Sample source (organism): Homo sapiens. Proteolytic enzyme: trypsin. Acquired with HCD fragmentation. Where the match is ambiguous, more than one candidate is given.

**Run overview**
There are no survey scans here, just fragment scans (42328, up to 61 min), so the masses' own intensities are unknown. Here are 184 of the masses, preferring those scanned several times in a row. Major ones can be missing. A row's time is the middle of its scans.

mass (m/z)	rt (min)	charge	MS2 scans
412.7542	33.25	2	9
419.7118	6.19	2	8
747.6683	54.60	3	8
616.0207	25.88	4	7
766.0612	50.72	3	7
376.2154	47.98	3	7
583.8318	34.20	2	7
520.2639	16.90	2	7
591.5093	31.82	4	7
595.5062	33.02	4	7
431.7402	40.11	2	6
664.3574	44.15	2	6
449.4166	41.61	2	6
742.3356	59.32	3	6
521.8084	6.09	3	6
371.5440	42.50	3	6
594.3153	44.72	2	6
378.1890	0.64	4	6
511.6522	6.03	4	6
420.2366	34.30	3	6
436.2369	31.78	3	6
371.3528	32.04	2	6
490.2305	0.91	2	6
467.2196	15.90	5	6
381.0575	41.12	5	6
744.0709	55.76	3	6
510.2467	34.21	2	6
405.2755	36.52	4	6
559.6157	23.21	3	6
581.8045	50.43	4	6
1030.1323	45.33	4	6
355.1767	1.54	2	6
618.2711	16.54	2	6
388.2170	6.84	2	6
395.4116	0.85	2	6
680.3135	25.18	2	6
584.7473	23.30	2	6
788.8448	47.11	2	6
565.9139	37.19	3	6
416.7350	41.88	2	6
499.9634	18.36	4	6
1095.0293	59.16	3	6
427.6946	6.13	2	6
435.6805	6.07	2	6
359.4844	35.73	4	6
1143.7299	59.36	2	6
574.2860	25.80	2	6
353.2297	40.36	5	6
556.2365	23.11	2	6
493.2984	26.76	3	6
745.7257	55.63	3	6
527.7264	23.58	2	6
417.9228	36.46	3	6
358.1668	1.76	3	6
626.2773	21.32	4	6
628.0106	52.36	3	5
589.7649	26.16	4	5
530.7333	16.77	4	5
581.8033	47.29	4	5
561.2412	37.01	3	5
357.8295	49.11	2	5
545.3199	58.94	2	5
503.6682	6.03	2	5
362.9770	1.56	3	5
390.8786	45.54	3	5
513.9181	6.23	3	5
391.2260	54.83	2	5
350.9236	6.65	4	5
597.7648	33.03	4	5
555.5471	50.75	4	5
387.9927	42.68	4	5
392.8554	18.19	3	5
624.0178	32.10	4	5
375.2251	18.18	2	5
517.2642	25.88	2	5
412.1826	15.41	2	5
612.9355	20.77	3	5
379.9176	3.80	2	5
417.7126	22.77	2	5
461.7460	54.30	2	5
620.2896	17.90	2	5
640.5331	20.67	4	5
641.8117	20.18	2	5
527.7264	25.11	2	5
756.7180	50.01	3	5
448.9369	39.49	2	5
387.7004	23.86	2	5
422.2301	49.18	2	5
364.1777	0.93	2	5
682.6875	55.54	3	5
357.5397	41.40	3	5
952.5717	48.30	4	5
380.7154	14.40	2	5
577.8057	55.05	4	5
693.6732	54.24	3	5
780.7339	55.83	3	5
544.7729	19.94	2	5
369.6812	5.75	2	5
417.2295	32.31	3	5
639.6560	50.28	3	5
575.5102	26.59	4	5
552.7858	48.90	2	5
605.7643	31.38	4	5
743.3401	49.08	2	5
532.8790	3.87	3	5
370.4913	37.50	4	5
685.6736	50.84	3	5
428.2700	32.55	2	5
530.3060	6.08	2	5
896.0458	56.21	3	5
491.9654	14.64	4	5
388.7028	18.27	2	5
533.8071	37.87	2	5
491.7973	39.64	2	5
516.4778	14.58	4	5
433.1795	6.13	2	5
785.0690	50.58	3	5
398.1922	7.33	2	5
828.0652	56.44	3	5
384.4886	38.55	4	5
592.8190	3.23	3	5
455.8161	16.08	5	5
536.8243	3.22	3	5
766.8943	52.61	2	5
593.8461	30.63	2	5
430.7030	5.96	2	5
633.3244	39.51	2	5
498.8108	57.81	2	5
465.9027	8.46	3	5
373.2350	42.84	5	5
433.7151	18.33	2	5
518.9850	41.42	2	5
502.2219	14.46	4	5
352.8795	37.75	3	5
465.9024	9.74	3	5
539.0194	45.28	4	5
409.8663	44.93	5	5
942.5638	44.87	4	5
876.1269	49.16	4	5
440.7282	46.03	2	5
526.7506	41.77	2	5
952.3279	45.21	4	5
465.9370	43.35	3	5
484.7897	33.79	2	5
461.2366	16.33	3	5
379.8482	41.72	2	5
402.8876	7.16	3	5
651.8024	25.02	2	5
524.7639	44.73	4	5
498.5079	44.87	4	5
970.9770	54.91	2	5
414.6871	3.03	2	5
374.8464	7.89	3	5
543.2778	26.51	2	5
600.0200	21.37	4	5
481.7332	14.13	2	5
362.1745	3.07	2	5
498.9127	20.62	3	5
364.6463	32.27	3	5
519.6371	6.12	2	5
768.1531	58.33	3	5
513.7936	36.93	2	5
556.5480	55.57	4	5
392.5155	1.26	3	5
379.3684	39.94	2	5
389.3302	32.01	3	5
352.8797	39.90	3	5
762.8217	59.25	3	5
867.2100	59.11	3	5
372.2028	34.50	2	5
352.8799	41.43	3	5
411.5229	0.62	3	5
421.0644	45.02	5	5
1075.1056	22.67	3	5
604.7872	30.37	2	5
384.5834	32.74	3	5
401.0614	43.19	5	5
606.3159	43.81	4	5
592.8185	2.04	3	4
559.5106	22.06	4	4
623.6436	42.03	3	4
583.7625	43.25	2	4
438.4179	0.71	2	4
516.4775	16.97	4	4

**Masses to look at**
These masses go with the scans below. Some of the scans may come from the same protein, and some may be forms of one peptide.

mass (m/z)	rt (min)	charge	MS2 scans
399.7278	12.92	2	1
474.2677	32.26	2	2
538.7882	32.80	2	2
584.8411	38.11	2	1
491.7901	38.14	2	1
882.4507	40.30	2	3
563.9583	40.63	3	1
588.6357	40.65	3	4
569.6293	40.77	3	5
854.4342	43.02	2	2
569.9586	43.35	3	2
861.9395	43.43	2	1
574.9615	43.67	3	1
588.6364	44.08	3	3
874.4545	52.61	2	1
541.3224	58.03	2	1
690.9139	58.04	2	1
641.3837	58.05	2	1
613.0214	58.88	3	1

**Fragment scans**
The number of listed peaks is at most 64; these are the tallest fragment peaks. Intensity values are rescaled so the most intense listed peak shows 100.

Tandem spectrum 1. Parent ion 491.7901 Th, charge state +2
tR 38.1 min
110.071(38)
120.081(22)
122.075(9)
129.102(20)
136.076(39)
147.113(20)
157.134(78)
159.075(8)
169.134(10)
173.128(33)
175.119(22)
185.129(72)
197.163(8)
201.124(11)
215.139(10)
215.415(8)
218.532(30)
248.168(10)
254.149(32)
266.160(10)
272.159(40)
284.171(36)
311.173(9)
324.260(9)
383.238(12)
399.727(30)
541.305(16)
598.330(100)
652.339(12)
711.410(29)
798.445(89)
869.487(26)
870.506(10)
Peak labels:
ion	m/z
y1	147.113
y2	284.171
y3	383.238
y5	541.305
y6	598.330
y7	711.410
y8	798.445
y8²⁺	399.727
y9	869.487
b2	185.129
b3	272.159
y1-H2O	129.102
y2-H2O	266.160
b3-H2O	254.149
a2	157.134
int. AS	159.075
int. SL-CO	173.128
int. SL	201.124
Imm-H	110.071
Possible sequences:
  LASLGASVHK, 99%
From: Adenylosuccinate lyase (ADSL, P30566)

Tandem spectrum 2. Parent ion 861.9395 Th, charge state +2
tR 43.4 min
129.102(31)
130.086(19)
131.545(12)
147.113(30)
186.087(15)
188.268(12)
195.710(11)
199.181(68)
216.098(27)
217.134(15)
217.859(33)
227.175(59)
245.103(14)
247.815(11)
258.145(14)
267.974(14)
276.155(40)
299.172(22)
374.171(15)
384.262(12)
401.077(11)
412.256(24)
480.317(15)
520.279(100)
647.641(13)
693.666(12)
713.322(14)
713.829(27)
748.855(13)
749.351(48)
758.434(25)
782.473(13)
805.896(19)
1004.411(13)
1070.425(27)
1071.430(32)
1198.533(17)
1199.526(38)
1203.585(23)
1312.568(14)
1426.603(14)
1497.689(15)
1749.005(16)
Peak labels:
ion	m/z
y1	147.113
y2	276.155
y4	520.279
y8	1070.425
y9	1198.533
y11²⁺	713.322
y12²⁺	748.855
b2	227.175
b4	412.256
b7	782.473
b10	1203.585
y1-H2O	129.102
y1-NH3	130.086
y2-H2O	258.145
a2	199.181
a4	384.262
int. AN	186.087
int. LAN	299.172
int. EPF	374.171
y8 M+1	1071.430
Possible sequences:
  LLANLKEM[Dioxidation]EEPFEK, 90%
From: Adenylosuccinate lyase (ADSL, P30566)

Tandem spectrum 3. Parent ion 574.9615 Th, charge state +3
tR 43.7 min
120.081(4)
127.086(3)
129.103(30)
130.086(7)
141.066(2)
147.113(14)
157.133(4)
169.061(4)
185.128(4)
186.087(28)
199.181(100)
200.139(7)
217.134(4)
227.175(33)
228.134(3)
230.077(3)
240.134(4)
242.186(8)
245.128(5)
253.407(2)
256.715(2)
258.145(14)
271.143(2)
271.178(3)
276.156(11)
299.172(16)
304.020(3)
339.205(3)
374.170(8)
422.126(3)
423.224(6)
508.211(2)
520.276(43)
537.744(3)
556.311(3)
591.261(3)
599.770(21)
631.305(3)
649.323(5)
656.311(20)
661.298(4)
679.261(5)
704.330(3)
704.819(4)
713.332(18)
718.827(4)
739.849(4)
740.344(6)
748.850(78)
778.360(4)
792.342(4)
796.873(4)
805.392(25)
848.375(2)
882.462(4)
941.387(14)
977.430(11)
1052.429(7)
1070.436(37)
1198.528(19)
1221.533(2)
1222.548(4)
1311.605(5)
The same neutral mass as scan 2, in a different charge state and at about the same time. Shared peaks include scan 2's b2, y1, y2, y4, y8, y9, y11²⁺ and y12²⁺.
Peak labels:
ion	m/z
y1	147.113
y2	276.156
y3	423.224
y4	520.276
y5	649.323
y6	778.360
y7	941.387
y8	1070.436
y9	1198.528
y9²⁺	599.770
y10	1311.605
y10²⁺	656.311
y11²⁺	713.332
y12²⁺	748.850
y13²⁺	805.392
b2	227.175
y1-H2O	129.103
y1-NH3	130.086
y2-H2O	258.145
y5-H2O	631.305
y8-H2O	1052.429
y9-NH3²⁺	591.261
y11-H2O²⁺	704.330
y11-NH3²⁺	704.819
y12-H2O²⁺	739.849
y12-NH3²⁺	740.344
y13-NH3²⁺	796.873
a2	199.181
int. LA-CO	157.133
int. LA	185.128
int. AN	186.087
int. NL-CO	200.139
int. PF-CO	217.134
int. NL	228.134
int. LK	242.186
int. PF	245.128
int. LAN	299.172
int. EPF	374.170
int. EM[Dioxidation]E	422.126
Imm-F	120.081
Possible sequences:
  LLANLKEM[Dioxidation]EEPFEK, 85%
From: Adenylosuccinate lyase (ADSL, P30566)

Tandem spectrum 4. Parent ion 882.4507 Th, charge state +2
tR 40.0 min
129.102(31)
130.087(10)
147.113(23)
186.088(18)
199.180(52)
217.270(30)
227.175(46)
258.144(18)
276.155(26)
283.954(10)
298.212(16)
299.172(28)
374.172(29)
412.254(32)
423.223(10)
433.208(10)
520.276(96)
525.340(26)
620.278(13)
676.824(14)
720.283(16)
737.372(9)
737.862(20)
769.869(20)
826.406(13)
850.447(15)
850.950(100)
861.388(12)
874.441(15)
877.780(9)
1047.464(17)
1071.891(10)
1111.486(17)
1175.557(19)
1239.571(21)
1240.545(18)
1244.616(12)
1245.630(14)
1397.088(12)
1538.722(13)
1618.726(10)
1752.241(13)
Peak labels:
ion	m/z
y1	147.113
y2	276.155
y3	423.223
y4	520.276
y9²⁺	620.278
y10²⁺	676.824
b2	227.175
b3	298.212
b4	412.254
b5	525.340
b10	1244.616
y1-H2O	129.102
y1-NH3	130.087
y2-H2O	258.144
y9-CH4SO	1175.557
a2	199.180
parent-CH4SO²⁺	850.447
int. AN	186.088
int. LAN	299.172
int. EPF	374.172
Possible sequences:
  LLANLK[Carbamidomethyl]EM[Oxidation]EEPFEK, 20%
  LLANLKE[Carbamidomethyl]M[Oxidation]EEPFEK, 20%
  LLANLKEM[Oxidation]E[Carbamidomethyl]EPFEK, 20%
  LLANLKEM[Oxidation]EE[Carbamidomethyl]PFEK, 20%
The fragments leave the site open.
From: Adenylosuccinate lyase (ADSL, P30566), if the peptide is right

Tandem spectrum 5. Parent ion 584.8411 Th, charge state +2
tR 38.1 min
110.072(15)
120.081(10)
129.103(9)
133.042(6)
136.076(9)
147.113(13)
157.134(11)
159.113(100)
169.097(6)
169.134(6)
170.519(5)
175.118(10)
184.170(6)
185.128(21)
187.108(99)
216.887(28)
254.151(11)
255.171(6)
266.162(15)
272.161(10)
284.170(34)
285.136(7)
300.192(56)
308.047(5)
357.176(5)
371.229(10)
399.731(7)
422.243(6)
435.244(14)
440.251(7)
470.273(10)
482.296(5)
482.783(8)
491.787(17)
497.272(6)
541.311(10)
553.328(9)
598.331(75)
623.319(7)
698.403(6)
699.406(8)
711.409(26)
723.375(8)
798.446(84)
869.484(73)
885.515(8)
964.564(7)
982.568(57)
Against scan 1, this peptide measures about 186.10 Da heavier. Shared peaks include scan 1's y1, y2, y5, y6, y7, y8, y8²⁺ and y9. Moved by the same mass: scan 1's b2 to 371.229 (b4 here).
Peak labels:
ion	m/z
y1	147.113
y2	284.170
y4	470.273
y5	541.311
y6	598.331
y7	711.409
y8	798.446
y8²⁺	399.731
y9	869.484
y9²⁺	435.244
y10	982.568
y10²⁺	491.787
b2	187.108
b3	300.192
b4	371.229
b8	699.406
b10	885.515
y1-H2O	129.103
y2-H2O	266.162
y10-H2O	964.564
y10-H2O²⁺	482.783
b2-H2O	169.097
b5-H2O	440.251
b6-H2O	553.328
a2	159.113
int. LA-CO	157.134
int. LA	185.128
int. LAS-H2O	254.151
int. LAS	272.161
Imm-H	110.072
Possible sequences:
  SVLASLGASVHK, 99%
From: Adenylosuccinate lyase (ADSL, P30566)

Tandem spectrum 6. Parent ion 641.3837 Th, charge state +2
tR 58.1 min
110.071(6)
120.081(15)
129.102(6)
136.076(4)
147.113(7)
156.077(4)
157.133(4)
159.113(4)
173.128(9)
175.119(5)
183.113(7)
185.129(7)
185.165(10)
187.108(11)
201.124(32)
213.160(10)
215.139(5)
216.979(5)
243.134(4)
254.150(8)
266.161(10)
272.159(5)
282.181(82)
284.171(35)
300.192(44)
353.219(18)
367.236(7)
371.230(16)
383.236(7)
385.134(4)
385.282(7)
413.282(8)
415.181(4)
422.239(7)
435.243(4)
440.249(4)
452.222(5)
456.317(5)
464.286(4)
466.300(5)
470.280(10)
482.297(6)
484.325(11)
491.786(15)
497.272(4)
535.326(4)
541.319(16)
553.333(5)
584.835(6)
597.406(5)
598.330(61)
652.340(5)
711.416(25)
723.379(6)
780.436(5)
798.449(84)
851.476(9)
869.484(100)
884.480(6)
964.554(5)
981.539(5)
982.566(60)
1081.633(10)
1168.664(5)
Compared with scan 5, this peptide measures about 113.09 Da heavier. Shared peaks include scan 5's y4, y6, y7, y8, y9, y9²⁺, y10 and y10²⁺. Shifted by that mass: that scan's b2 to 300.192 (b3 here), b3 to 413.282 (b4 here).
Peak labels:
ion	m/z
y1	147.113
y2	284.171
y3	383.236
y4	470.280
y6	598.330
y7	711.416
y8	798.449
y9	869.484
y9²⁺	435.243
y10	982.566
y10²⁺	491.786
y11	1081.633
y12	1168.664
y12²⁺	584.835
b2	201.124
b3	300.192
b4	413.282
y1-H2O	129.102
y2-H2O	266.161
y8-H2O	780.436
y9-H2O	851.476
y10-H2O	964.554
b2-H2O	183.113
b3-H2O	282.181
b5-H2O	466.300
b6-H2O	553.333
a2	173.128
a4	385.282
int. LA-CO	157.133
int. SV-CO	159.113
int. LA	185.129
int. VL-CO	185.165
int. SV	187.108
int. VL	213.160
int. LAS-H2O	254.150
int. LAS	272.159
int. SVLA	371.230
Imm-H	110.071
Possible sequences:
  LSVLASLGASVHK, 99%
From: Adenylosuccinate lyase (ADSL, P30566)

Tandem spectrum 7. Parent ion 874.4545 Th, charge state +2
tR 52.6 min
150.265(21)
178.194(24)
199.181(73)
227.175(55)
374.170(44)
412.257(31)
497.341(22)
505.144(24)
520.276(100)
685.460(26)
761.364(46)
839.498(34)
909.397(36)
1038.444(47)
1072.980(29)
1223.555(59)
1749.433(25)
Peak labels:
ion	m/z
y4	520.276
y7	909.397
y8	1038.444
y9	1223.555
y12²⁺	761.364
b2	227.175
b4	412.257
b7	839.498
a2	199.181
int. EPF	374.170
Possible sequences:
  LLANLK[Carbamidomethyl]EMEEPFEK, 40%
From: Adenylosuccinate lyase (ADSL, P30566), if the peptide is right

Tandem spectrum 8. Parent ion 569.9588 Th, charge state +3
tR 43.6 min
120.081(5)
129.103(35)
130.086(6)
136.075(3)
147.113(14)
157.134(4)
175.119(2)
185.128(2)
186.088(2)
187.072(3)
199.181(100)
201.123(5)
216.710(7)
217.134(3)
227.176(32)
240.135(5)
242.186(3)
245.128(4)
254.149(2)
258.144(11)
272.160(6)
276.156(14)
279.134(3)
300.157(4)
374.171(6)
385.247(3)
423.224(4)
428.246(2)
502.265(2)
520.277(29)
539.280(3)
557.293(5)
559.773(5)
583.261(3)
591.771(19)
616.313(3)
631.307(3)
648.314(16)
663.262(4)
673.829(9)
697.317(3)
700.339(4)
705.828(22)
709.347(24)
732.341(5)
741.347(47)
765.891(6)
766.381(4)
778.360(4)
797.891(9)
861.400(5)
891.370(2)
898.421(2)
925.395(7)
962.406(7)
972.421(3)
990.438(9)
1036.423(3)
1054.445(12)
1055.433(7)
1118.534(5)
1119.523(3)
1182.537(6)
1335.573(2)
Compared with scan 3, the neutral mass is about 15.01 Da lighter. Recurring here: that scan's b2, y1, y2, y3, y4 and y6. Moved by the same mass, divided by the ion's charge: that scan's y11²⁺ to 705.828, y12²⁺ to 741.347, y13²⁺ to 797.891.
Peak labels:
ion	m/z
y1	147.113
y2	276.156
y3	423.224
y4	520.277
y6	778.360
y7	925.395
y8	1054.445
y9	1182.537
y9²⁺	591.771
y10²⁺	648.314
y11²⁺	705.828
y12²⁺	741.347
y13²⁺	797.891
b2	227.176
y1-H2O	129.103
y1-NH3	130.086
y2-H2O	258.144
y4-H2O	502.265
y5-H2O	631.307
y7-CH4SO	861.400
y8-CH4SO	990.438
y8-H2O	1036.423
y9-CH4SO	1118.534
y9-CH4SO²⁺	559.773
y9-NH3²⁺	583.261
y10-CH4SO²⁺	616.313
y11-CH4SO²⁺	673.829
y11-NH3²⁺	697.317
y12-CH4SO²⁺	709.347
y12-H2O²⁺	732.341
y13-CH4SO²⁺	765.891
a2	199.181
int. LA-CO	157.134
int. LA	185.128
int. AN[Deamidated]	187.072
int. PF-CO	217.134
int. LK	242.186
int. PF	245.128
int. LAN[Deamidated]	300.157
int. EPF	374.171
Imm-F	120.081
Possible sequences:
  LLAN[Deamidated]LKEM[Oxidation]EEPFEK, 99%
From: Adenylosuccinate lyase (ADSL, P30566)

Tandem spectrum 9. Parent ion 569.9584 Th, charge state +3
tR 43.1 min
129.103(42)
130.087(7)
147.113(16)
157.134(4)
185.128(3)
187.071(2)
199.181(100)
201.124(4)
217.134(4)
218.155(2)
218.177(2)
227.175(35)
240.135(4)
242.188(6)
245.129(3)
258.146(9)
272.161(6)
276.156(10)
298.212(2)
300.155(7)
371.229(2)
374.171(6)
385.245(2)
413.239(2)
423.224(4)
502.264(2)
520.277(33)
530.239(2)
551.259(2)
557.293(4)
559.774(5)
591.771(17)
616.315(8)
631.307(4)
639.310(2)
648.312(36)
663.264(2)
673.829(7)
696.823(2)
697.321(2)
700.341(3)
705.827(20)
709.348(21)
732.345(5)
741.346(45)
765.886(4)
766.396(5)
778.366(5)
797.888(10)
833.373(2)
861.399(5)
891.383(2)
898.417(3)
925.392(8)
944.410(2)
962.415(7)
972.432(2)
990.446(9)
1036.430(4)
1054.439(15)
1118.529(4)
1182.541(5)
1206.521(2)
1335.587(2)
Same precursor as scan 8. Shared peaks include scan 8's y7, y8, y9, y9²⁺, y10²⁺, y11²⁺, y12²⁺ and y13²⁺.
Peak labels:
ion	m/z
y1	147.113
y2	276.156
y3	423.224
y4	520.277
y6	778.366
y7	925.392
y8	1054.439
y9	1182.541
y9²⁺	591.771
y10²⁺	648.312
y11²⁺	705.827
y12²⁺	741.346
y13²⁺	797.888
b2	227.175
b3	298.212
b4	413.239
y1-H2O	129.103
y1-NH3	130.087
y2-H2O	258.146
y4-H2O	502.264
y5-H2O	631.307
y7-CH4SO	861.399
y8-CH4SO	990.446
y8-H2O	1036.430
y9-CH4SO²⁺	559.774
y10-CH4SO²⁺	616.315
y10-H2O²⁺	639.310
y11-CH4SO²⁺	673.829
y11-H2O²⁺	696.823
y12-CH4SO²⁺	709.348
y12-H2O²⁺	732.345
y13-CH4SO²⁺	765.886
a2	199.181
a4	385.245
int. LA-CO	157.134
int. LA	185.128
int. AN[Deamidated]	187.071
int. PF-CO	217.134
int. LK	242.188
int. PF	245.129
int. LAN[Deamidated]	300.155
int. LKE	371.229
int. EPF	374.171
y11-H2O²⁺ M+1	697.321
Possible sequences:
  LLAN[Deamidated]LKEM[Oxidation]EEPFEK, 99%
From: Adenylosuccinate lyase (ADSL, P30566)

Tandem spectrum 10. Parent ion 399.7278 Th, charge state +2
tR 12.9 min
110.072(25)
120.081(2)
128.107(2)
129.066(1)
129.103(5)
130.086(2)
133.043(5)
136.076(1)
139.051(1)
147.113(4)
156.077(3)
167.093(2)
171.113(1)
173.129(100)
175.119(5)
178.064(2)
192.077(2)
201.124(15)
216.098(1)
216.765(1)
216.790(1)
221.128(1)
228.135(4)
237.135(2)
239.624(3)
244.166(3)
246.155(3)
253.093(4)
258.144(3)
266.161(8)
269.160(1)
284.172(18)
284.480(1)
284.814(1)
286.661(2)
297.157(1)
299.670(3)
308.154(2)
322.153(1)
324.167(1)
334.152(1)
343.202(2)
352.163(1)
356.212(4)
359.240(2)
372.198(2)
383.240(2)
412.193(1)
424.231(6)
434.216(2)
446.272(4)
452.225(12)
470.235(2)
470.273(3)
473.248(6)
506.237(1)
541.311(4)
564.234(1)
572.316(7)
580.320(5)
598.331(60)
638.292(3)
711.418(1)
Relative to scan 1, this peptide measures about 184.12 Da lighter. Recurring here: that scan's y1, y2, y3, y5, y6 and y7.
Peak labels:
ion	m/z
y1	147.113
y2	284.172
y3	383.240
y4	470.273
y5	541.311
y6	598.331
y6²⁺	299.670
y7	711.418
y7²⁺	356.212
b2	201.124
b3	258.144
y1-H2O	129.103
y1-NH3	130.086
y2-H2O	266.161
y6-H2O	580.320
a2	173.129
int. GA	129.066
int. LG	171.113
int. GAS	216.098
int. VH	237.135
int. SVH	324.167
Imm-H	110.072
Possible sequences:
  SLGASVHK, 99%
From: Adenylosuccinate lyase (ADSL, P30566)

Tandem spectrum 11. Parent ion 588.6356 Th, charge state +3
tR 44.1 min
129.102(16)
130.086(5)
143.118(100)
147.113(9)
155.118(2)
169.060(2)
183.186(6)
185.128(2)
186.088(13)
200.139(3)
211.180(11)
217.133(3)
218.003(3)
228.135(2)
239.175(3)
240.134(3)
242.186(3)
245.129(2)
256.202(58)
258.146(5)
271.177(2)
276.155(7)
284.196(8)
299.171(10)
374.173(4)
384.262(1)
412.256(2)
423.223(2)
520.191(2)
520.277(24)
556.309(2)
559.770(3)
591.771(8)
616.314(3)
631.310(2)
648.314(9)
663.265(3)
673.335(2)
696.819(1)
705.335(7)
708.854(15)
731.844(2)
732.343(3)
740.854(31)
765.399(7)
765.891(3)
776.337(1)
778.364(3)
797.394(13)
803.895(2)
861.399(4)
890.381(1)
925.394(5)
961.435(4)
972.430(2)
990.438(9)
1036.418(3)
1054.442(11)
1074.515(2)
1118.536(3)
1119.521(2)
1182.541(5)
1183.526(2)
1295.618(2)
Compared with scan 8, the neutral mass is about 56.03 Da heavier. Recurring here: that scan's y3, y4, y6, y7, y8, y9, y9²⁺ and y10²⁺.
Peak labels:
ion	m/z
y1	147.113
y2	276.155
y3	423.223
y4	520.277
y6	778.364
y7	925.394
y8	1054.442
y9	1182.541
y9²⁺	591.771
y10	1295.618
y10²⁺	648.314
y11²⁺	705.335
y12²⁺	740.854
y13²⁺	797.394
b2	284.196
y1-H2O	129.102
y1-NH3	130.086
y2-H2O	258.146
y5-H2O	631.310
y7-CH4SO	861.399
y8-CH4SO	990.438
y9-CH4SO	1118.536
y9-CH4SO²⁺	559.770
y10-CH4SO²⁺	616.314
y11-CH4SO²⁺	673.335
y11-NH3²⁺	696.819
y12-CH4SO²⁺	708.854
y12-H2O²⁺	731.844
y12-NH3²⁺	732.343
y13-CH4SO²⁺	765.399
a1	143.118
a2	256.202
int. LA	185.128
int. AN	186.088
int. NL-CO	200.139
int. PF-CO	217.133
int. NL	228.135
int. LK	242.186
int. PF	245.129
int. LAN	299.171
int. EPF	374.173
int. LANL	412.256
Possible sequences:
  [Carbamidomethyl]-LLANLKEM[Oxidation]EEPFEK, 85%
From: Adenylosuccinate lyase (ADSL, P30566)

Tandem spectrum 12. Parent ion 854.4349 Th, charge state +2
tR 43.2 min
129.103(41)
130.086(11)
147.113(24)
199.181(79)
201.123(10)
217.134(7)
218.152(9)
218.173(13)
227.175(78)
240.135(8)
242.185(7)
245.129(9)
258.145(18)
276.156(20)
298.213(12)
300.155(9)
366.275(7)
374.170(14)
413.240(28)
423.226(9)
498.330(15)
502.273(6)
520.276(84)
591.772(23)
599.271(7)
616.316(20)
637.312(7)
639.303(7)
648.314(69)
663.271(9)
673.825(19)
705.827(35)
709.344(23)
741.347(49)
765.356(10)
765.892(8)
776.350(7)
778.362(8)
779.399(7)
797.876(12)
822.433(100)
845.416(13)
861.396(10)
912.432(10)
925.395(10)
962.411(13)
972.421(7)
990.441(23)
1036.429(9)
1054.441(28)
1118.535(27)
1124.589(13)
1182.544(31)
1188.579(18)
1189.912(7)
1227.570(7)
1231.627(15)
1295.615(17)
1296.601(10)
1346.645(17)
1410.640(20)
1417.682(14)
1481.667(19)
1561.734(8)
Same neutral mass as scan 8, at another charge and at about the same time. Shared peaks include that scan's y7, y8, y9, y9²⁺, y10²⁺, y11²⁺, y12²⁺ and y13²⁺.
Peak labels:
ion	m/z
y1	147.113
y2	276.156
y3	423.226
y4	520.276
y6	778.362
y7	925.395
y8	1054.441
y9	1182.544
y9²⁺	591.772
y10	1295.615
y10²⁺	648.314
y11	1410.640
y11²⁺	705.827
y12	1481.667
y12²⁺	741.347
y13²⁺	797.876
b2	227.175
b3	298.213
b4	413.240
b10	1188.579
b13	1561.734
y1-H2O	129.103
y1-NH3	130.086
y2-H2O	258.145
y4-H2O	502.273
y7-CH4SO	861.396
y8-CH4SO	990.441
y8-H2O	1036.429
y9-CH4SO	1118.535
y10-CH4SO	1231.627
y10-CH4SO²⁺	616.316
y10-H2O²⁺	639.303
y11-CH4SO	1346.645
y11-CH4SO²⁺	673.825
y12-CH4SO	1417.682
y12-CH4SO²⁺	709.344
y13-CH4SO²⁺	765.892
b10-CH4SO	1124.589
a2	199.181
parent-CH4SO²⁺	822.433
parent-H2O²⁺	845.416
int. PF-CO	217.134
int. LK	242.185
int. PF	245.129
int. LAN[Deamidated]	300.155
int. EPF	374.170
Possible sequences:
  LLAN[Deamidated]LKEM[Oxidation]EEPFEK, 99%
From: Adenylosuccinate lyase (ADSL, P30566)

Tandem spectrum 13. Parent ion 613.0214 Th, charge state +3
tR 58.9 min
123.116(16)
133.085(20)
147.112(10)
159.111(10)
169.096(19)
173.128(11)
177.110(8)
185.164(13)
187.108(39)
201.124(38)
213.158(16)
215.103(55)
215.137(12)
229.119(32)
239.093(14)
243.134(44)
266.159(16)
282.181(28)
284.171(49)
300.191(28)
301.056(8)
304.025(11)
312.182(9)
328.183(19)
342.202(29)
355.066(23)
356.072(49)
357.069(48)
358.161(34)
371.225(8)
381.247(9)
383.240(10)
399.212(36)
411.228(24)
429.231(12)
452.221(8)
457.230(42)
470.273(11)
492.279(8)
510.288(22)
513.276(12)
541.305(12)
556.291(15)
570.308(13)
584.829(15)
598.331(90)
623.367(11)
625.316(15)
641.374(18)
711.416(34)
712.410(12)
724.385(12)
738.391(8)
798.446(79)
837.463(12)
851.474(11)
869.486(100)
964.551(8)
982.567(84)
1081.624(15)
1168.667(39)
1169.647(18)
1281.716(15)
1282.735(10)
Compared with scan 6, this peptide measures about 555.29 Da heavier. Recurring here: scan 6's y6, y7, y8, y9, y10, y11, y12 and y12²⁺.
Peak labels:
ion	m/z
y1	147.112
y2	284.171
y3	383.240
y4	470.273
y5	541.305
y6	598.331
y7	711.416
y8	798.446
y9	869.486
y10	982.567
y11	1081.624
y12	1168.667
y12²⁺	584.829
y13²⁺	641.374
b2	215.103
b3	328.183
b4	457.230
b5	556.291
y2-H2O	266.159
y9-H2O	851.474
y10-H2O	964.551
b7-H2O	738.391
b8-H2O	837.463
a2	187.108
a3	300.191
a4	429.231
int. LS-CO	173.128
int. VL-CO	185.164
int. LS	201.124
int. VL	213.158
int. IE-CO	215.137
int. DI	229.119
int. IE	243.134
int. IEV	342.202
int. DIE	358.161
Possible sequences:
  VDIEVLSVLASLGASVHK, 99%
From: Adenylosuccinate lyase (ADSL, P30566)

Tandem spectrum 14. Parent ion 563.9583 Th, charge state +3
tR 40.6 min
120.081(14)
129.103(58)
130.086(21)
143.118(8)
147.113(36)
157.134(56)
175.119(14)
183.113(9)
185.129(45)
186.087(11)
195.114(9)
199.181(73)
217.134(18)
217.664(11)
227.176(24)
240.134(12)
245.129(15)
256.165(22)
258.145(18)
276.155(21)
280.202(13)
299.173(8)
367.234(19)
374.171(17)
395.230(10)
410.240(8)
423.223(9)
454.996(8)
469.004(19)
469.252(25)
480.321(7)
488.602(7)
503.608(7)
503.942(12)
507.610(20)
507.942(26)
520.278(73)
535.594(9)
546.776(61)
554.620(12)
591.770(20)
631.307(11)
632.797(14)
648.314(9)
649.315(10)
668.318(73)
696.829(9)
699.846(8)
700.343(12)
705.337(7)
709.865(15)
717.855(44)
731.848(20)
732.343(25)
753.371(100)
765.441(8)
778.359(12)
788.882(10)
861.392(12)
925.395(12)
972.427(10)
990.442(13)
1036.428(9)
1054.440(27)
Peak labels:
ion	m/z
y1	147.113
y2	276.155
y3	423.223
y4	520.278
y5	649.315
y6	778.359
y7	925.395
y8	1054.440
y9²⁺	591.770
y10²⁺	648.314
y11²⁺	696.829
y12²⁺	732.343
y13²⁺	788.882
b2	227.176
b4	395.230
b7	765.441
y1-H2O	129.103
y1-NH3	130.086
y2-H2O	258.145
y5-H2O	631.307
y8-CH4SO	990.442
y8-H2O	1036.428
y12-CH4SO²⁺	700.343
b3-H2O	280.202
a2	199.181
a4	367.234
int. EPF	374.171
int. AN[Ammonia-loss]LK	410.240
Imm-F	120.081
Possible sequences:
  LLAN[Ammonia-loss]LKEM[Oxidation]EEPFEK, 40%
From: Adenylosuccinate lyase (ADSL, P30566), if the peptide is right

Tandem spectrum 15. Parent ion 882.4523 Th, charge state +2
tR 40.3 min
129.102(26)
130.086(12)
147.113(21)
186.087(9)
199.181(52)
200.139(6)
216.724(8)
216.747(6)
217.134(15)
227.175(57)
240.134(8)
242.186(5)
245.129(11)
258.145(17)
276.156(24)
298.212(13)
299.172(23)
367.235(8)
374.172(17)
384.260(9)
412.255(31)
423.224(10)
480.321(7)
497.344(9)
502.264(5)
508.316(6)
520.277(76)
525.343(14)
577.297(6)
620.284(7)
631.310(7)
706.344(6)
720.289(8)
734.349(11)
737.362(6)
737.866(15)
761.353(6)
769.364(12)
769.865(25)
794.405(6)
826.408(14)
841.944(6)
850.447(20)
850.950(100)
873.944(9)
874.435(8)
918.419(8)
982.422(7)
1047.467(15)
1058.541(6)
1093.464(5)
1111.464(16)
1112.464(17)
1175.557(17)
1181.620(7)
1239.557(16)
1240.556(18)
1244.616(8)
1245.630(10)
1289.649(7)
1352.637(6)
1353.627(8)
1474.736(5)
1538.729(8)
Same neutral mass as scan 11, at another charge, but 4 min earlier. A modification may sit on another residue here, which would move the fragments between the two sites. Recurring here: that scan's y1, y2, y3 and y4.
Peak labels:
ion	m/z
y1	147.113
y2	276.156
y3	423.224
y4	520.277
y5	706.344
y7	982.422
y8	1111.464
y9	1239.557
y9²⁺	620.284
y10	1352.637
y12²⁺	769.364
b2	227.175
b3	298.212
b4	412.255
b5	525.343
b10	1244.616
y1-H2O	129.102
y1-NH3	130.086
y2-H2O	258.145
y4-H2O	502.264
y7-CH4SO	918.419
y8-CH4SO	1047.467
y8-H2O	1093.464
y9-CH4SO	1175.557
y12-CH4SO²⁺	737.362
b5-NH3	508.316
a2	199.181
a4	384.260
a5	497.344
parent-CH4SO²⁺	850.447
parent-NH3²⁺	873.944
int. AN	186.087
int. PF-CO	217.134
int. LK	242.186
int. PF	245.129
int. LAN	299.172
int. PFE	374.172
y8 M+1	1112.464
y9 M+1	1240.556
b10 M+1	1245.630
Possible sequences:
  LLANLKEM[Oxidation]EE[Carbamidomethyl]PFEK, 65%
  LLANLKEM[Oxidation]E[Carbamidomethyl]EPFEK, 10%
The fragments leave the site open.
From: Adenylosuccinate lyase (ADSL, P30566), if the peptide is right

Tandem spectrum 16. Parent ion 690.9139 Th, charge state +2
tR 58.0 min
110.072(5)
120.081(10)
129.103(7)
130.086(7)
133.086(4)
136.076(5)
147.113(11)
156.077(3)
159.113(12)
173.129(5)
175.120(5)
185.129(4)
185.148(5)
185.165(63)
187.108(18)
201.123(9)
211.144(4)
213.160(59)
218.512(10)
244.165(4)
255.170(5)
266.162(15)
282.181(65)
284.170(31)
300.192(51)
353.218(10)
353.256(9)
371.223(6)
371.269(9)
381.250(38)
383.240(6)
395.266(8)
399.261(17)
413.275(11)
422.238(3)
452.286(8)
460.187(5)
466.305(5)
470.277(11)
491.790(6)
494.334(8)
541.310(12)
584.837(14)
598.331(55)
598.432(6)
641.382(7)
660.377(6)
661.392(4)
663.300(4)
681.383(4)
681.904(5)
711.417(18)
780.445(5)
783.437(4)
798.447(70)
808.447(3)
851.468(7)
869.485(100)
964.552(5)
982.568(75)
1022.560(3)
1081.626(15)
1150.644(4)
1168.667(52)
Relative to scan 6, the neutral mass is about 99.06 Da heavier. Shared peaks include scan 6's y6, y7, y8, y9, y10, y10²⁺, y12 and y12²⁺. Shifted by that mass: scan 6's b2 to 300.192 (b3 here), b3 to 399.261 (b4 here).
Peak labels:
ion	m/z
y1	147.113
y2	284.170
y3	383.240
y4	470.277
y5	541.310
y6	598.331
y7	711.417
y8	798.447
y9	869.485
y10	982.568
y10²⁺	491.790
y12	1168.667
y12²⁺	584.837
y13²⁺	641.382
b2	213.160
b3	300.192
b4	399.261
y1-H2O	129.103
y1-NH3	130.086
y2-H2O	266.162
y9-H2O	851.468
y10-H2O	964.552
b3-H2O	282.181
b4-H2O	381.250
b5-H2O	494.334
a2	185.165
a4	371.269
parent-H2O²⁺	681.904
int. SV-CO	159.113
int. LS-CO	173.129
int. LA	185.129
int. SV	187.108
int. LS	201.123
int. LSVL	413.275
Imm-H	110.072
Possible sequences:
  VLSVLASLGASVHK, 99%
From: Adenylosuccinate lyase (ADSL, P30566)

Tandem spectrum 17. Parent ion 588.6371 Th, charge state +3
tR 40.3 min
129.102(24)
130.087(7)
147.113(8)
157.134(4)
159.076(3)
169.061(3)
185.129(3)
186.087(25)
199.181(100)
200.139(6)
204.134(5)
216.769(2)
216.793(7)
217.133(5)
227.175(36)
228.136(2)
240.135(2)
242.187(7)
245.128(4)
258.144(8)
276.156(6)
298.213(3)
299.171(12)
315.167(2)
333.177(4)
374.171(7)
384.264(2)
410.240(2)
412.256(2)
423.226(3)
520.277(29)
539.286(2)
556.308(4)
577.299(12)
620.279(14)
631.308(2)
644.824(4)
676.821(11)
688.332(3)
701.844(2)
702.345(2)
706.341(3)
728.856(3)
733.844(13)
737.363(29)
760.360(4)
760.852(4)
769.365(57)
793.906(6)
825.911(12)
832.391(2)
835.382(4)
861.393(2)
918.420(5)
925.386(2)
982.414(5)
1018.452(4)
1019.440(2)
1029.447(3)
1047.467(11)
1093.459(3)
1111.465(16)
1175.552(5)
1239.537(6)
The same precursor as scan 11, but 4 min earlier. A modification may sit on another residue here, which would move the fragments between the two sites. Shared peaks include that scan's y1, y2, y3 and y4.
Peak labels:
ion	m/z
y1	147.113
y2	276.156
y3	423.226
y4	520.277
y5	706.341
y6	835.382
y7	982.414
y8	1111.465
y9²⁺	620.279
y10²⁺	676.821
y11²⁺	733.844
y12²⁺	769.365
y13²⁺	825.911
b2	227.175
b3	298.213
b4	412.256
y1-H2O	129.102
y1-NH3	130.087
y2-H2O	258.144
y5-H2O	688.332
y7-CH4SO	918.420
y8-CH4SO	1047.467
y8-H2O	1093.459
y9-CH4SO	1175.552
y10-CH4SO²⁺	644.824
y11-CH4SO²⁺	701.844
y12-CH4SO²⁺	737.363
y12-H2O²⁺	760.360
y12-NH3²⁺	760.852
y13-CH4SO²⁺	793.906
a2	199.181
a4	384.264
int. LA-CO	157.134
int. LA	185.129
int. AN	186.087
int. NL-CO	200.139
int. PF-CO	217.133
int. NL	228.136
int. LK	242.187
int. PF	245.128
int. LAN	299.171
int. PFE	374.171
y11-CH4SO²⁺ M+1	702.345
Possible sequences:
  LLANLKEM[Oxidation]EE[Carbamidomethyl]PFEK, 60%
  LLANLKEM[Oxidation]EEPFE[Carbamidomethyl]K, 5%
The fragments leave the site open.
From: Adenylosuccinate lyase (ADSL, P30566), if the peptide is right

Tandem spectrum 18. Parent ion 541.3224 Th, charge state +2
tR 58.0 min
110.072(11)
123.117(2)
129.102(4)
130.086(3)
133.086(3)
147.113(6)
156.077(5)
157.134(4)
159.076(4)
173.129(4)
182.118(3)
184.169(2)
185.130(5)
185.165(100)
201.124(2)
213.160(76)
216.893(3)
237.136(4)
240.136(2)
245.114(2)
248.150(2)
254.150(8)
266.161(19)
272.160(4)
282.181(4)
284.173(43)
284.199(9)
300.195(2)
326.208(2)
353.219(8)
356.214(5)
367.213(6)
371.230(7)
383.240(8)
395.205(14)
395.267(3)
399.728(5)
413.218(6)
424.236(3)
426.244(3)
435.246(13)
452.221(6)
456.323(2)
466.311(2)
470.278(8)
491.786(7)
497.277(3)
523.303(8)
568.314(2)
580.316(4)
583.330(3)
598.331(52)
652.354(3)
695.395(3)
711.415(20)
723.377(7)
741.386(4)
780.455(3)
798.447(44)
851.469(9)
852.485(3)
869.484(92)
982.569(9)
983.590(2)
Compared with scan 5, this peptide measures about 87.04 Da lighter. The peaks in common include scan 5's y6, y7, y8, y8²⁺, y9, y9²⁺, y10 and y10²⁺. Moved by the same mass: scan 5's b3 to 213.160 (b2 here), b4 to 284.199 (b3 here), y4 to 383.240 (y3 here).
Peak labels:
ion	m/z
y1	147.113
y2	284.173
y3	383.240
y6	598.331
y7	711.415
y7²⁺	356.214
y8	798.447
y8²⁺	399.728
y9	869.484
y9²⁺	435.246
y10	982.569
y10²⁺	491.786
b2	213.160
b3	284.199
b4	371.230
y1-H2O	129.102
y1-NH3	130.086
y2-H2O	266.161
y5-H2O	523.303
y6-H2O	580.316
y9-H2O	851.469
y9-H2O²⁺	426.244
b4-H2O	353.219
b9-H2O	780.455
a2	185.165
int. LA-CO	157.134
int. AS	159.076
int. SL-CO	173.129
int. LA	185.130
int. SL	201.124
int. VH	237.136
int. LAS-H2O	254.150
int. LAS	272.160
int. ASVH	395.205
Imm-H	110.072
Possible sequences:
  VLASLGASVHK, 99%
From: Adenylosuccinate lyase (ADSL, P30566)

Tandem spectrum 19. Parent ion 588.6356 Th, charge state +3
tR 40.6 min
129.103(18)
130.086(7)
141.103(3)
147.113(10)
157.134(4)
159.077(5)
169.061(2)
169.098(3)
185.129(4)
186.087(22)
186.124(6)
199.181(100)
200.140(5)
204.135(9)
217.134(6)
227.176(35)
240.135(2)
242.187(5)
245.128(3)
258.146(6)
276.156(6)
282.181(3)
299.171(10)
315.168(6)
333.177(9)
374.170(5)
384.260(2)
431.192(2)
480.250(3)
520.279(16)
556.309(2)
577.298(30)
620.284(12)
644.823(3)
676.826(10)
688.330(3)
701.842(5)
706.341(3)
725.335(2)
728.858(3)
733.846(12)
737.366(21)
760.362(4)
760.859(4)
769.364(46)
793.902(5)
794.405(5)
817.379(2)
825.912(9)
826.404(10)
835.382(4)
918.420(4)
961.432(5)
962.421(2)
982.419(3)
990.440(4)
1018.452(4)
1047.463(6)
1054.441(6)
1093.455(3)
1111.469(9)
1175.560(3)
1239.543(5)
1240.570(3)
Against scan 12, the neutral mass is about 56.03 Da heavier. The peaks in common include that scan's b2 and y1. Moved by the same mass, divided by the ion's charge: scan 12's y11²⁺ to 733.846, y12²⁺ to 769.364.
Peak labels:
ion	m/z
y1	147.113
y2	333.177
y3	480.250
y4	577.298
y5	706.341
y6	835.382
y7	982.419
y8	1111.469
y9²⁺	620.284
y10²⁺	676.826
y11²⁺	733.846
y12²⁺	769.364
y13²⁺	825.912
b2	227.176
y1-H2O	129.103
y1-NH3	130.086
y2-H2O	315.168
y5-H2O	688.330
y6-H2O	817.379
y7-CH4SO	918.420
y8-CH4SO	1047.463
y8-H2O	1093.455
y9-CH4SO	1175.560
y10-CH4SO²⁺	644.823
y11-CH4SO²⁺	701.842
y11-NH3²⁺	725.335
y12-CH4SO²⁺	737.366
y12-H2O²⁺	760.362
y12-NH3²⁺	760.859
y13-CH4SO²⁺	793.902
a2	199.181
int. LA-CO	157.134
int. LA	185.129
int. AN	186.087
int. PF-CO	217.134
int. KE-H2O	240.135
int. LK	242.187
int. PF	245.128
int. KE	258.146
int. LAN	299.171
int. EPF	374.170
int. PFE[Carbamidomethyl]	431.192
y13-CH4SO²⁺ M+1	794.405
Possible sequences:
  LLANLKEM[Oxidation]EEPFE[Carbamidomethyl]K, 65%
  LLANLKEM[Oxidation]EE[Carbamidomethyl]PFEK, 10%
The fragments leave the site open.
From: Adenylosuccinate lyase (ADSL, P30566), if the peptide is right

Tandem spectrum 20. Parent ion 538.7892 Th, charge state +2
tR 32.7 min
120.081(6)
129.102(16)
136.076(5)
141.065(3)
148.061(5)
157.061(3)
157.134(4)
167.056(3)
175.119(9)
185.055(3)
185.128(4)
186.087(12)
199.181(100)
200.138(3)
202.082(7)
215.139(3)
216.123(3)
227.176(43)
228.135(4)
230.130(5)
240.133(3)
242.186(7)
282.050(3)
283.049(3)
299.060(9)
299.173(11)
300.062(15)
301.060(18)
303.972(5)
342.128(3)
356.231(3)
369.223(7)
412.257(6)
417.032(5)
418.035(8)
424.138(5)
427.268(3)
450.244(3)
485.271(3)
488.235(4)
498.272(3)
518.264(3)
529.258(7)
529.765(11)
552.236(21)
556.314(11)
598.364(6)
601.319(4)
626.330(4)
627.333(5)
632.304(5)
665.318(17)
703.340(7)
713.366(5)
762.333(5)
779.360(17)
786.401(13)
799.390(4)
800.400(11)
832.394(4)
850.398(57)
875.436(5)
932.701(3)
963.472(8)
Relative to scan 3, the neutral mass is about 646.30 Da lighter. Recurring here: scan 3's b2. Moved by the same mass: scan 3's y8 to 424.138 (y3 here), y9 to 552.236 (y4 here), y10 to 665.318 (y5 here).
Peak labels:
ion	m/z
y1	148.061
y3	424.138
y4	552.236
y5	665.318
y6	779.360
y7	850.398
y8	963.472
b2	227.176
b4	412.257
y4-CH4SO	488.235
y5-CH4SO	601.319
y6-NH3	762.333
y7-CH4SO	786.401
y7-H2O	832.394
a2	199.181
int. LA-CO	157.134
int. LA	185.128
int. AN	186.087
int. NL-CO	200.138
int. NL	228.135
int. LK	242.186
int. LAN	299.173
int. NLK	356.231
int. ANLK	427.268
int. NLKE	485.271
int. LKEM[Oxidation]	518.264
Possible sequences:
  LLANLKEM[Oxidation]E, 99%
From: Adenylosuccinate lyase (ADSL, P30566)

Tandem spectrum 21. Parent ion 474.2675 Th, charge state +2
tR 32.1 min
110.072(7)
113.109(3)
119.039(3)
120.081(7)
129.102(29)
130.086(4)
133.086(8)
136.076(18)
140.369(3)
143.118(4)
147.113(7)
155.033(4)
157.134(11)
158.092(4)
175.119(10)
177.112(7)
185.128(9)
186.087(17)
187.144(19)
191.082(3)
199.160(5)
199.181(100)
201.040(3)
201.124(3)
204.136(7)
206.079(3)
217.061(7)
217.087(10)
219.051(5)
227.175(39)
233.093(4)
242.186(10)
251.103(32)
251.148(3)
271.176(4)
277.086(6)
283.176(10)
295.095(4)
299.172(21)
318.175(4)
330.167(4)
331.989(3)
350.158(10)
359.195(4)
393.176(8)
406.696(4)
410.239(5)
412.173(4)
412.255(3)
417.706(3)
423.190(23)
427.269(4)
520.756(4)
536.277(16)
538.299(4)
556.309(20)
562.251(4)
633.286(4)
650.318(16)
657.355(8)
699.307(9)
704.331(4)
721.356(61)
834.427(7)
Relative to scan 20, this peptide measures about 129.04 Da lighter. Recurring here: that scan's b2 and b4. Shifted by that mass: that scan's y3 to 295.095 (y2 here), y4 to 423.190 (y3 here), y5 to 536.277 (y4 here), y6 to 650.318 (y5 here), y7 to 721.356 (y6 here).
Peak labels:
ion	m/z
y2	295.095
y3	423.190
y4	536.277
y5	650.318
y6	721.356
b2	227.175
b4	412.255
y2-H2O	277.086
y3-CH4SO	359.195
y5-NH3	633.286
y6-CH4SO	657.355
y6-NH3	704.331
a2	199.181
int. LA-CO	157.134
int. AN-CO	158.092
int. LA	185.128
int. AN	186.087
int. LK	242.186
int. LAN	299.172
int. ANLK	427.269
Possible sequences:
  LLANLKEM[Oxidation], 99%
From: Adenylosuccinate lyase (ADSL, P30566)

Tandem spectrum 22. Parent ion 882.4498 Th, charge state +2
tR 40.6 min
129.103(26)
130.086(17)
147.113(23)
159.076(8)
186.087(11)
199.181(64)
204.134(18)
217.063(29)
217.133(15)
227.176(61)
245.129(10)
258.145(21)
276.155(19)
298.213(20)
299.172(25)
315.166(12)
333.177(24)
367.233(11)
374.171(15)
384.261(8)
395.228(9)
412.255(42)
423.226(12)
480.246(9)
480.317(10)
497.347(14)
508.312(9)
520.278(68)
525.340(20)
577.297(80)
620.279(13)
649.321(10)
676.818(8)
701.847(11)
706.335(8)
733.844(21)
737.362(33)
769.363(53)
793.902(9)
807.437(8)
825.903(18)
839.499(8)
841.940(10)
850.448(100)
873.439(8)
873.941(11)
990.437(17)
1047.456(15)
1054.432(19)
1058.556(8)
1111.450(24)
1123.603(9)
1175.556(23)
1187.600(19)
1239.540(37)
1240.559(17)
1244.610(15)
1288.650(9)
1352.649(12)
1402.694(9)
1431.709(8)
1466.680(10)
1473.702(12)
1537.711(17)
Peak labels:
ion	m/z
y1	147.113
y2	333.177
y3	480.246
y4	577.297
y5	706.335
y8	1111.450
y9	1239.540
y9²⁺	620.279
y10	1352.649
y10²⁺	676.818
y11	1466.680
y11²⁺	733.844
y12	1537.711
y12²⁺	769.363
y13²⁺	825.903
b2	227.176
b3	298.213
b4	412.255
b5	525.340
b9	1058.556
b10	1187.600
b12	1431.709
y1-H2O	129.103
y1-NH3	130.086
y2-H2O	315.166
y8-CH4SO	1047.456
y9-CH4SO	1175.556
y11-CH4SO²⁺	701.847
y12-CH4SO²⁺	737.362
y13-CH4SO²⁺	793.902
b4-NH3	395.228
b5-NH3	508.312
b10-CH4SO	1123.603
a2	199.181
a4	384.261
a5	497.347
parent-CH4SO²⁺	850.448
parent-H2O²⁺	873.439
parent-NH3²⁺	873.941
int. AN	186.087
int. PF-CO	217.133
int. PF	245.129
int. KE	258.145
int. LAN	299.172
int. EPF	374.171
Possible sequences:
  LLANLKEM[Oxidation]EEPFE[Carbamidomethyl]K, 45%
  LLANLK[Carbamidomethyl]EM[Oxidation]EEPFEK, 15%
  LLANLKE[Carbamidomethyl]M[Oxidation]EEPFEK, 10%
The fragments leave the site open.
From: Adenylosuccinate lyase (ADSL, P30566), if the peptide is right

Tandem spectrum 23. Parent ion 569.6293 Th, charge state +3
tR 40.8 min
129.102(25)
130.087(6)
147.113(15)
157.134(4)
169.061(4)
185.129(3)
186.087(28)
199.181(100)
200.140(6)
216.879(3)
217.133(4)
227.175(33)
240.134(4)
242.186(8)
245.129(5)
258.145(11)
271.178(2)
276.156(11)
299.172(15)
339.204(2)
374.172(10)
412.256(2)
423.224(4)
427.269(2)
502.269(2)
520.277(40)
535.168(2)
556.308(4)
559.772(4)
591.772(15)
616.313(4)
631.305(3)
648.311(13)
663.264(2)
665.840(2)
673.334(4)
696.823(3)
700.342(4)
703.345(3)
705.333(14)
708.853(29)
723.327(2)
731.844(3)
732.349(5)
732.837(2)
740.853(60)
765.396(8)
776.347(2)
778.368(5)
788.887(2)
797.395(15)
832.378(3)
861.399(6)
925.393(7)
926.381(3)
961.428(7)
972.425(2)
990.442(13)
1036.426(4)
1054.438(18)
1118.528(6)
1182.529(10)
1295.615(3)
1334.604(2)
Compared with scan 11, this peptide measures about 57.02 Da lighter. The peaks in common include that scan's y8, y9, y9²⁺, y10, y10²⁺, y11²⁺, y12²⁺ and y13²⁺. Shifted by that mass: scan 11's b2 to 227.175.
Peak labels:
ion	m/z
y1	147.113
y2	276.156
y3	423.224
y4	520.277
y6	778.368
y7	925.393
y8	1054.438
y9	1182.529
y9²⁺	591.772
y10	1295.615
y10²⁺	648.311
y11²⁺	705.333
y12²⁺	740.853
y13²⁺	797.395
b2	227.175
b4	412.256
y1-H2O	129.102
y1-NH3	130.087
y2-H2O	258.145
y4-H2O	502.269
y5-H2O	631.305
y7-CH4SO	861.399
y8-CH4SO	990.442
y8-H2O	1036.426
y9-CH4SO²⁺	559.772
y10-CH4SO²⁺	616.313
y11-CH4SO²⁺	673.334
y11-NH3²⁺	696.823
y12-CH4SO²⁺	708.853
y12-H2O²⁺	731.844
y13-CH4SO²⁺	765.396
y13-NH3²⁺	788.887
a2	199.181
int. LA-CO	157.134
int. LA	185.129
int. AN	186.087
int. PF-CO	217.133
int. LK	242.186
int. PF	245.129
int. LAN	299.172
int. EPF	374.172
int. ANLK	427.269
int. EM[Oxidation]EE	535.168
y12-H2O²⁺ M+1	732.349
Possible sequences:
  LLANLKEM[Oxidation]EEPFEK, 99%
From: Adenylosuccinate lyase (ADSL, P30566)

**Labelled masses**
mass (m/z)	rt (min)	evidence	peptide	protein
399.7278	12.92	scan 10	SLGASVHK	ADSL
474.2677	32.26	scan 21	LLANLKEM[Oxidation]	ADSL
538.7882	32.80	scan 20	LLANLKEM[Oxidation]E	ADSL
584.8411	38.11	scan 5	SVLASLGASVHK	ADSL
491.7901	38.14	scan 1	LASLGASVHK	ADSL
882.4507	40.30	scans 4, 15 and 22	LLANLKEM[Oxidation]EE[Carbamidomethyl]PFEK (uncertain)	ADSL, if the peptide is right
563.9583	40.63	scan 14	LLAN[Ammonia-loss]LKEM[Oxidation]EEPFEK (only a guess)	ADSL, if the peptide is right
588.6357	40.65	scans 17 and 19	LLANLKEM[Oxidation]EEPFE[Carbamidomethyl]K (uncertain)	ADSL, if the peptide is right
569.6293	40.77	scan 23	LLANLKEM[Oxidation]EEPFEK	ADSL
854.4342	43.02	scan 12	LLAN[Deamidated]LKEM[Oxidation]EEPFEK	ADSL
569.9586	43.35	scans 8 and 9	LLAN[Deamidated]LKEM[Oxidation]EEPFEK	ADSL
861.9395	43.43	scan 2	LLANLKEM[Dioxidation]EEPFEK	ADSL
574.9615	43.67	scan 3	LLANLKEM[Dioxidation]EEPFEK	ADSL
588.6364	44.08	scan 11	[Carbamidomethyl]-LLANLKEM[Oxidation]EEPFEK	ADSL
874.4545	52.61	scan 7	LLANLK[Carbamidomethyl]EMEEPFEK (only a guess)	ADSL, if the peptide is right
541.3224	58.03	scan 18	VLASLGASVHK	ADSL
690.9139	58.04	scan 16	VLSVLASLGASVHK	ADSL
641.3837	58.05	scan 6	LSVLASLGASVHK	ADSL
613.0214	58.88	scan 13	VDIEVLSVLASLGASVHK	ADSL

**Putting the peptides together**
- Scans 1, 2, 3, 5, 6, 8, 9, 10, 11, 12, 13, 16, 18, 20, 21 and 23: 10 peptides of Adenylosuccinate lyase (ADSL, P30566). These scans cover residues 247-264 and 271-284 of its 484 residues. Scans 4, 7, 14, 15, 17, 19 and 22 may belong here too.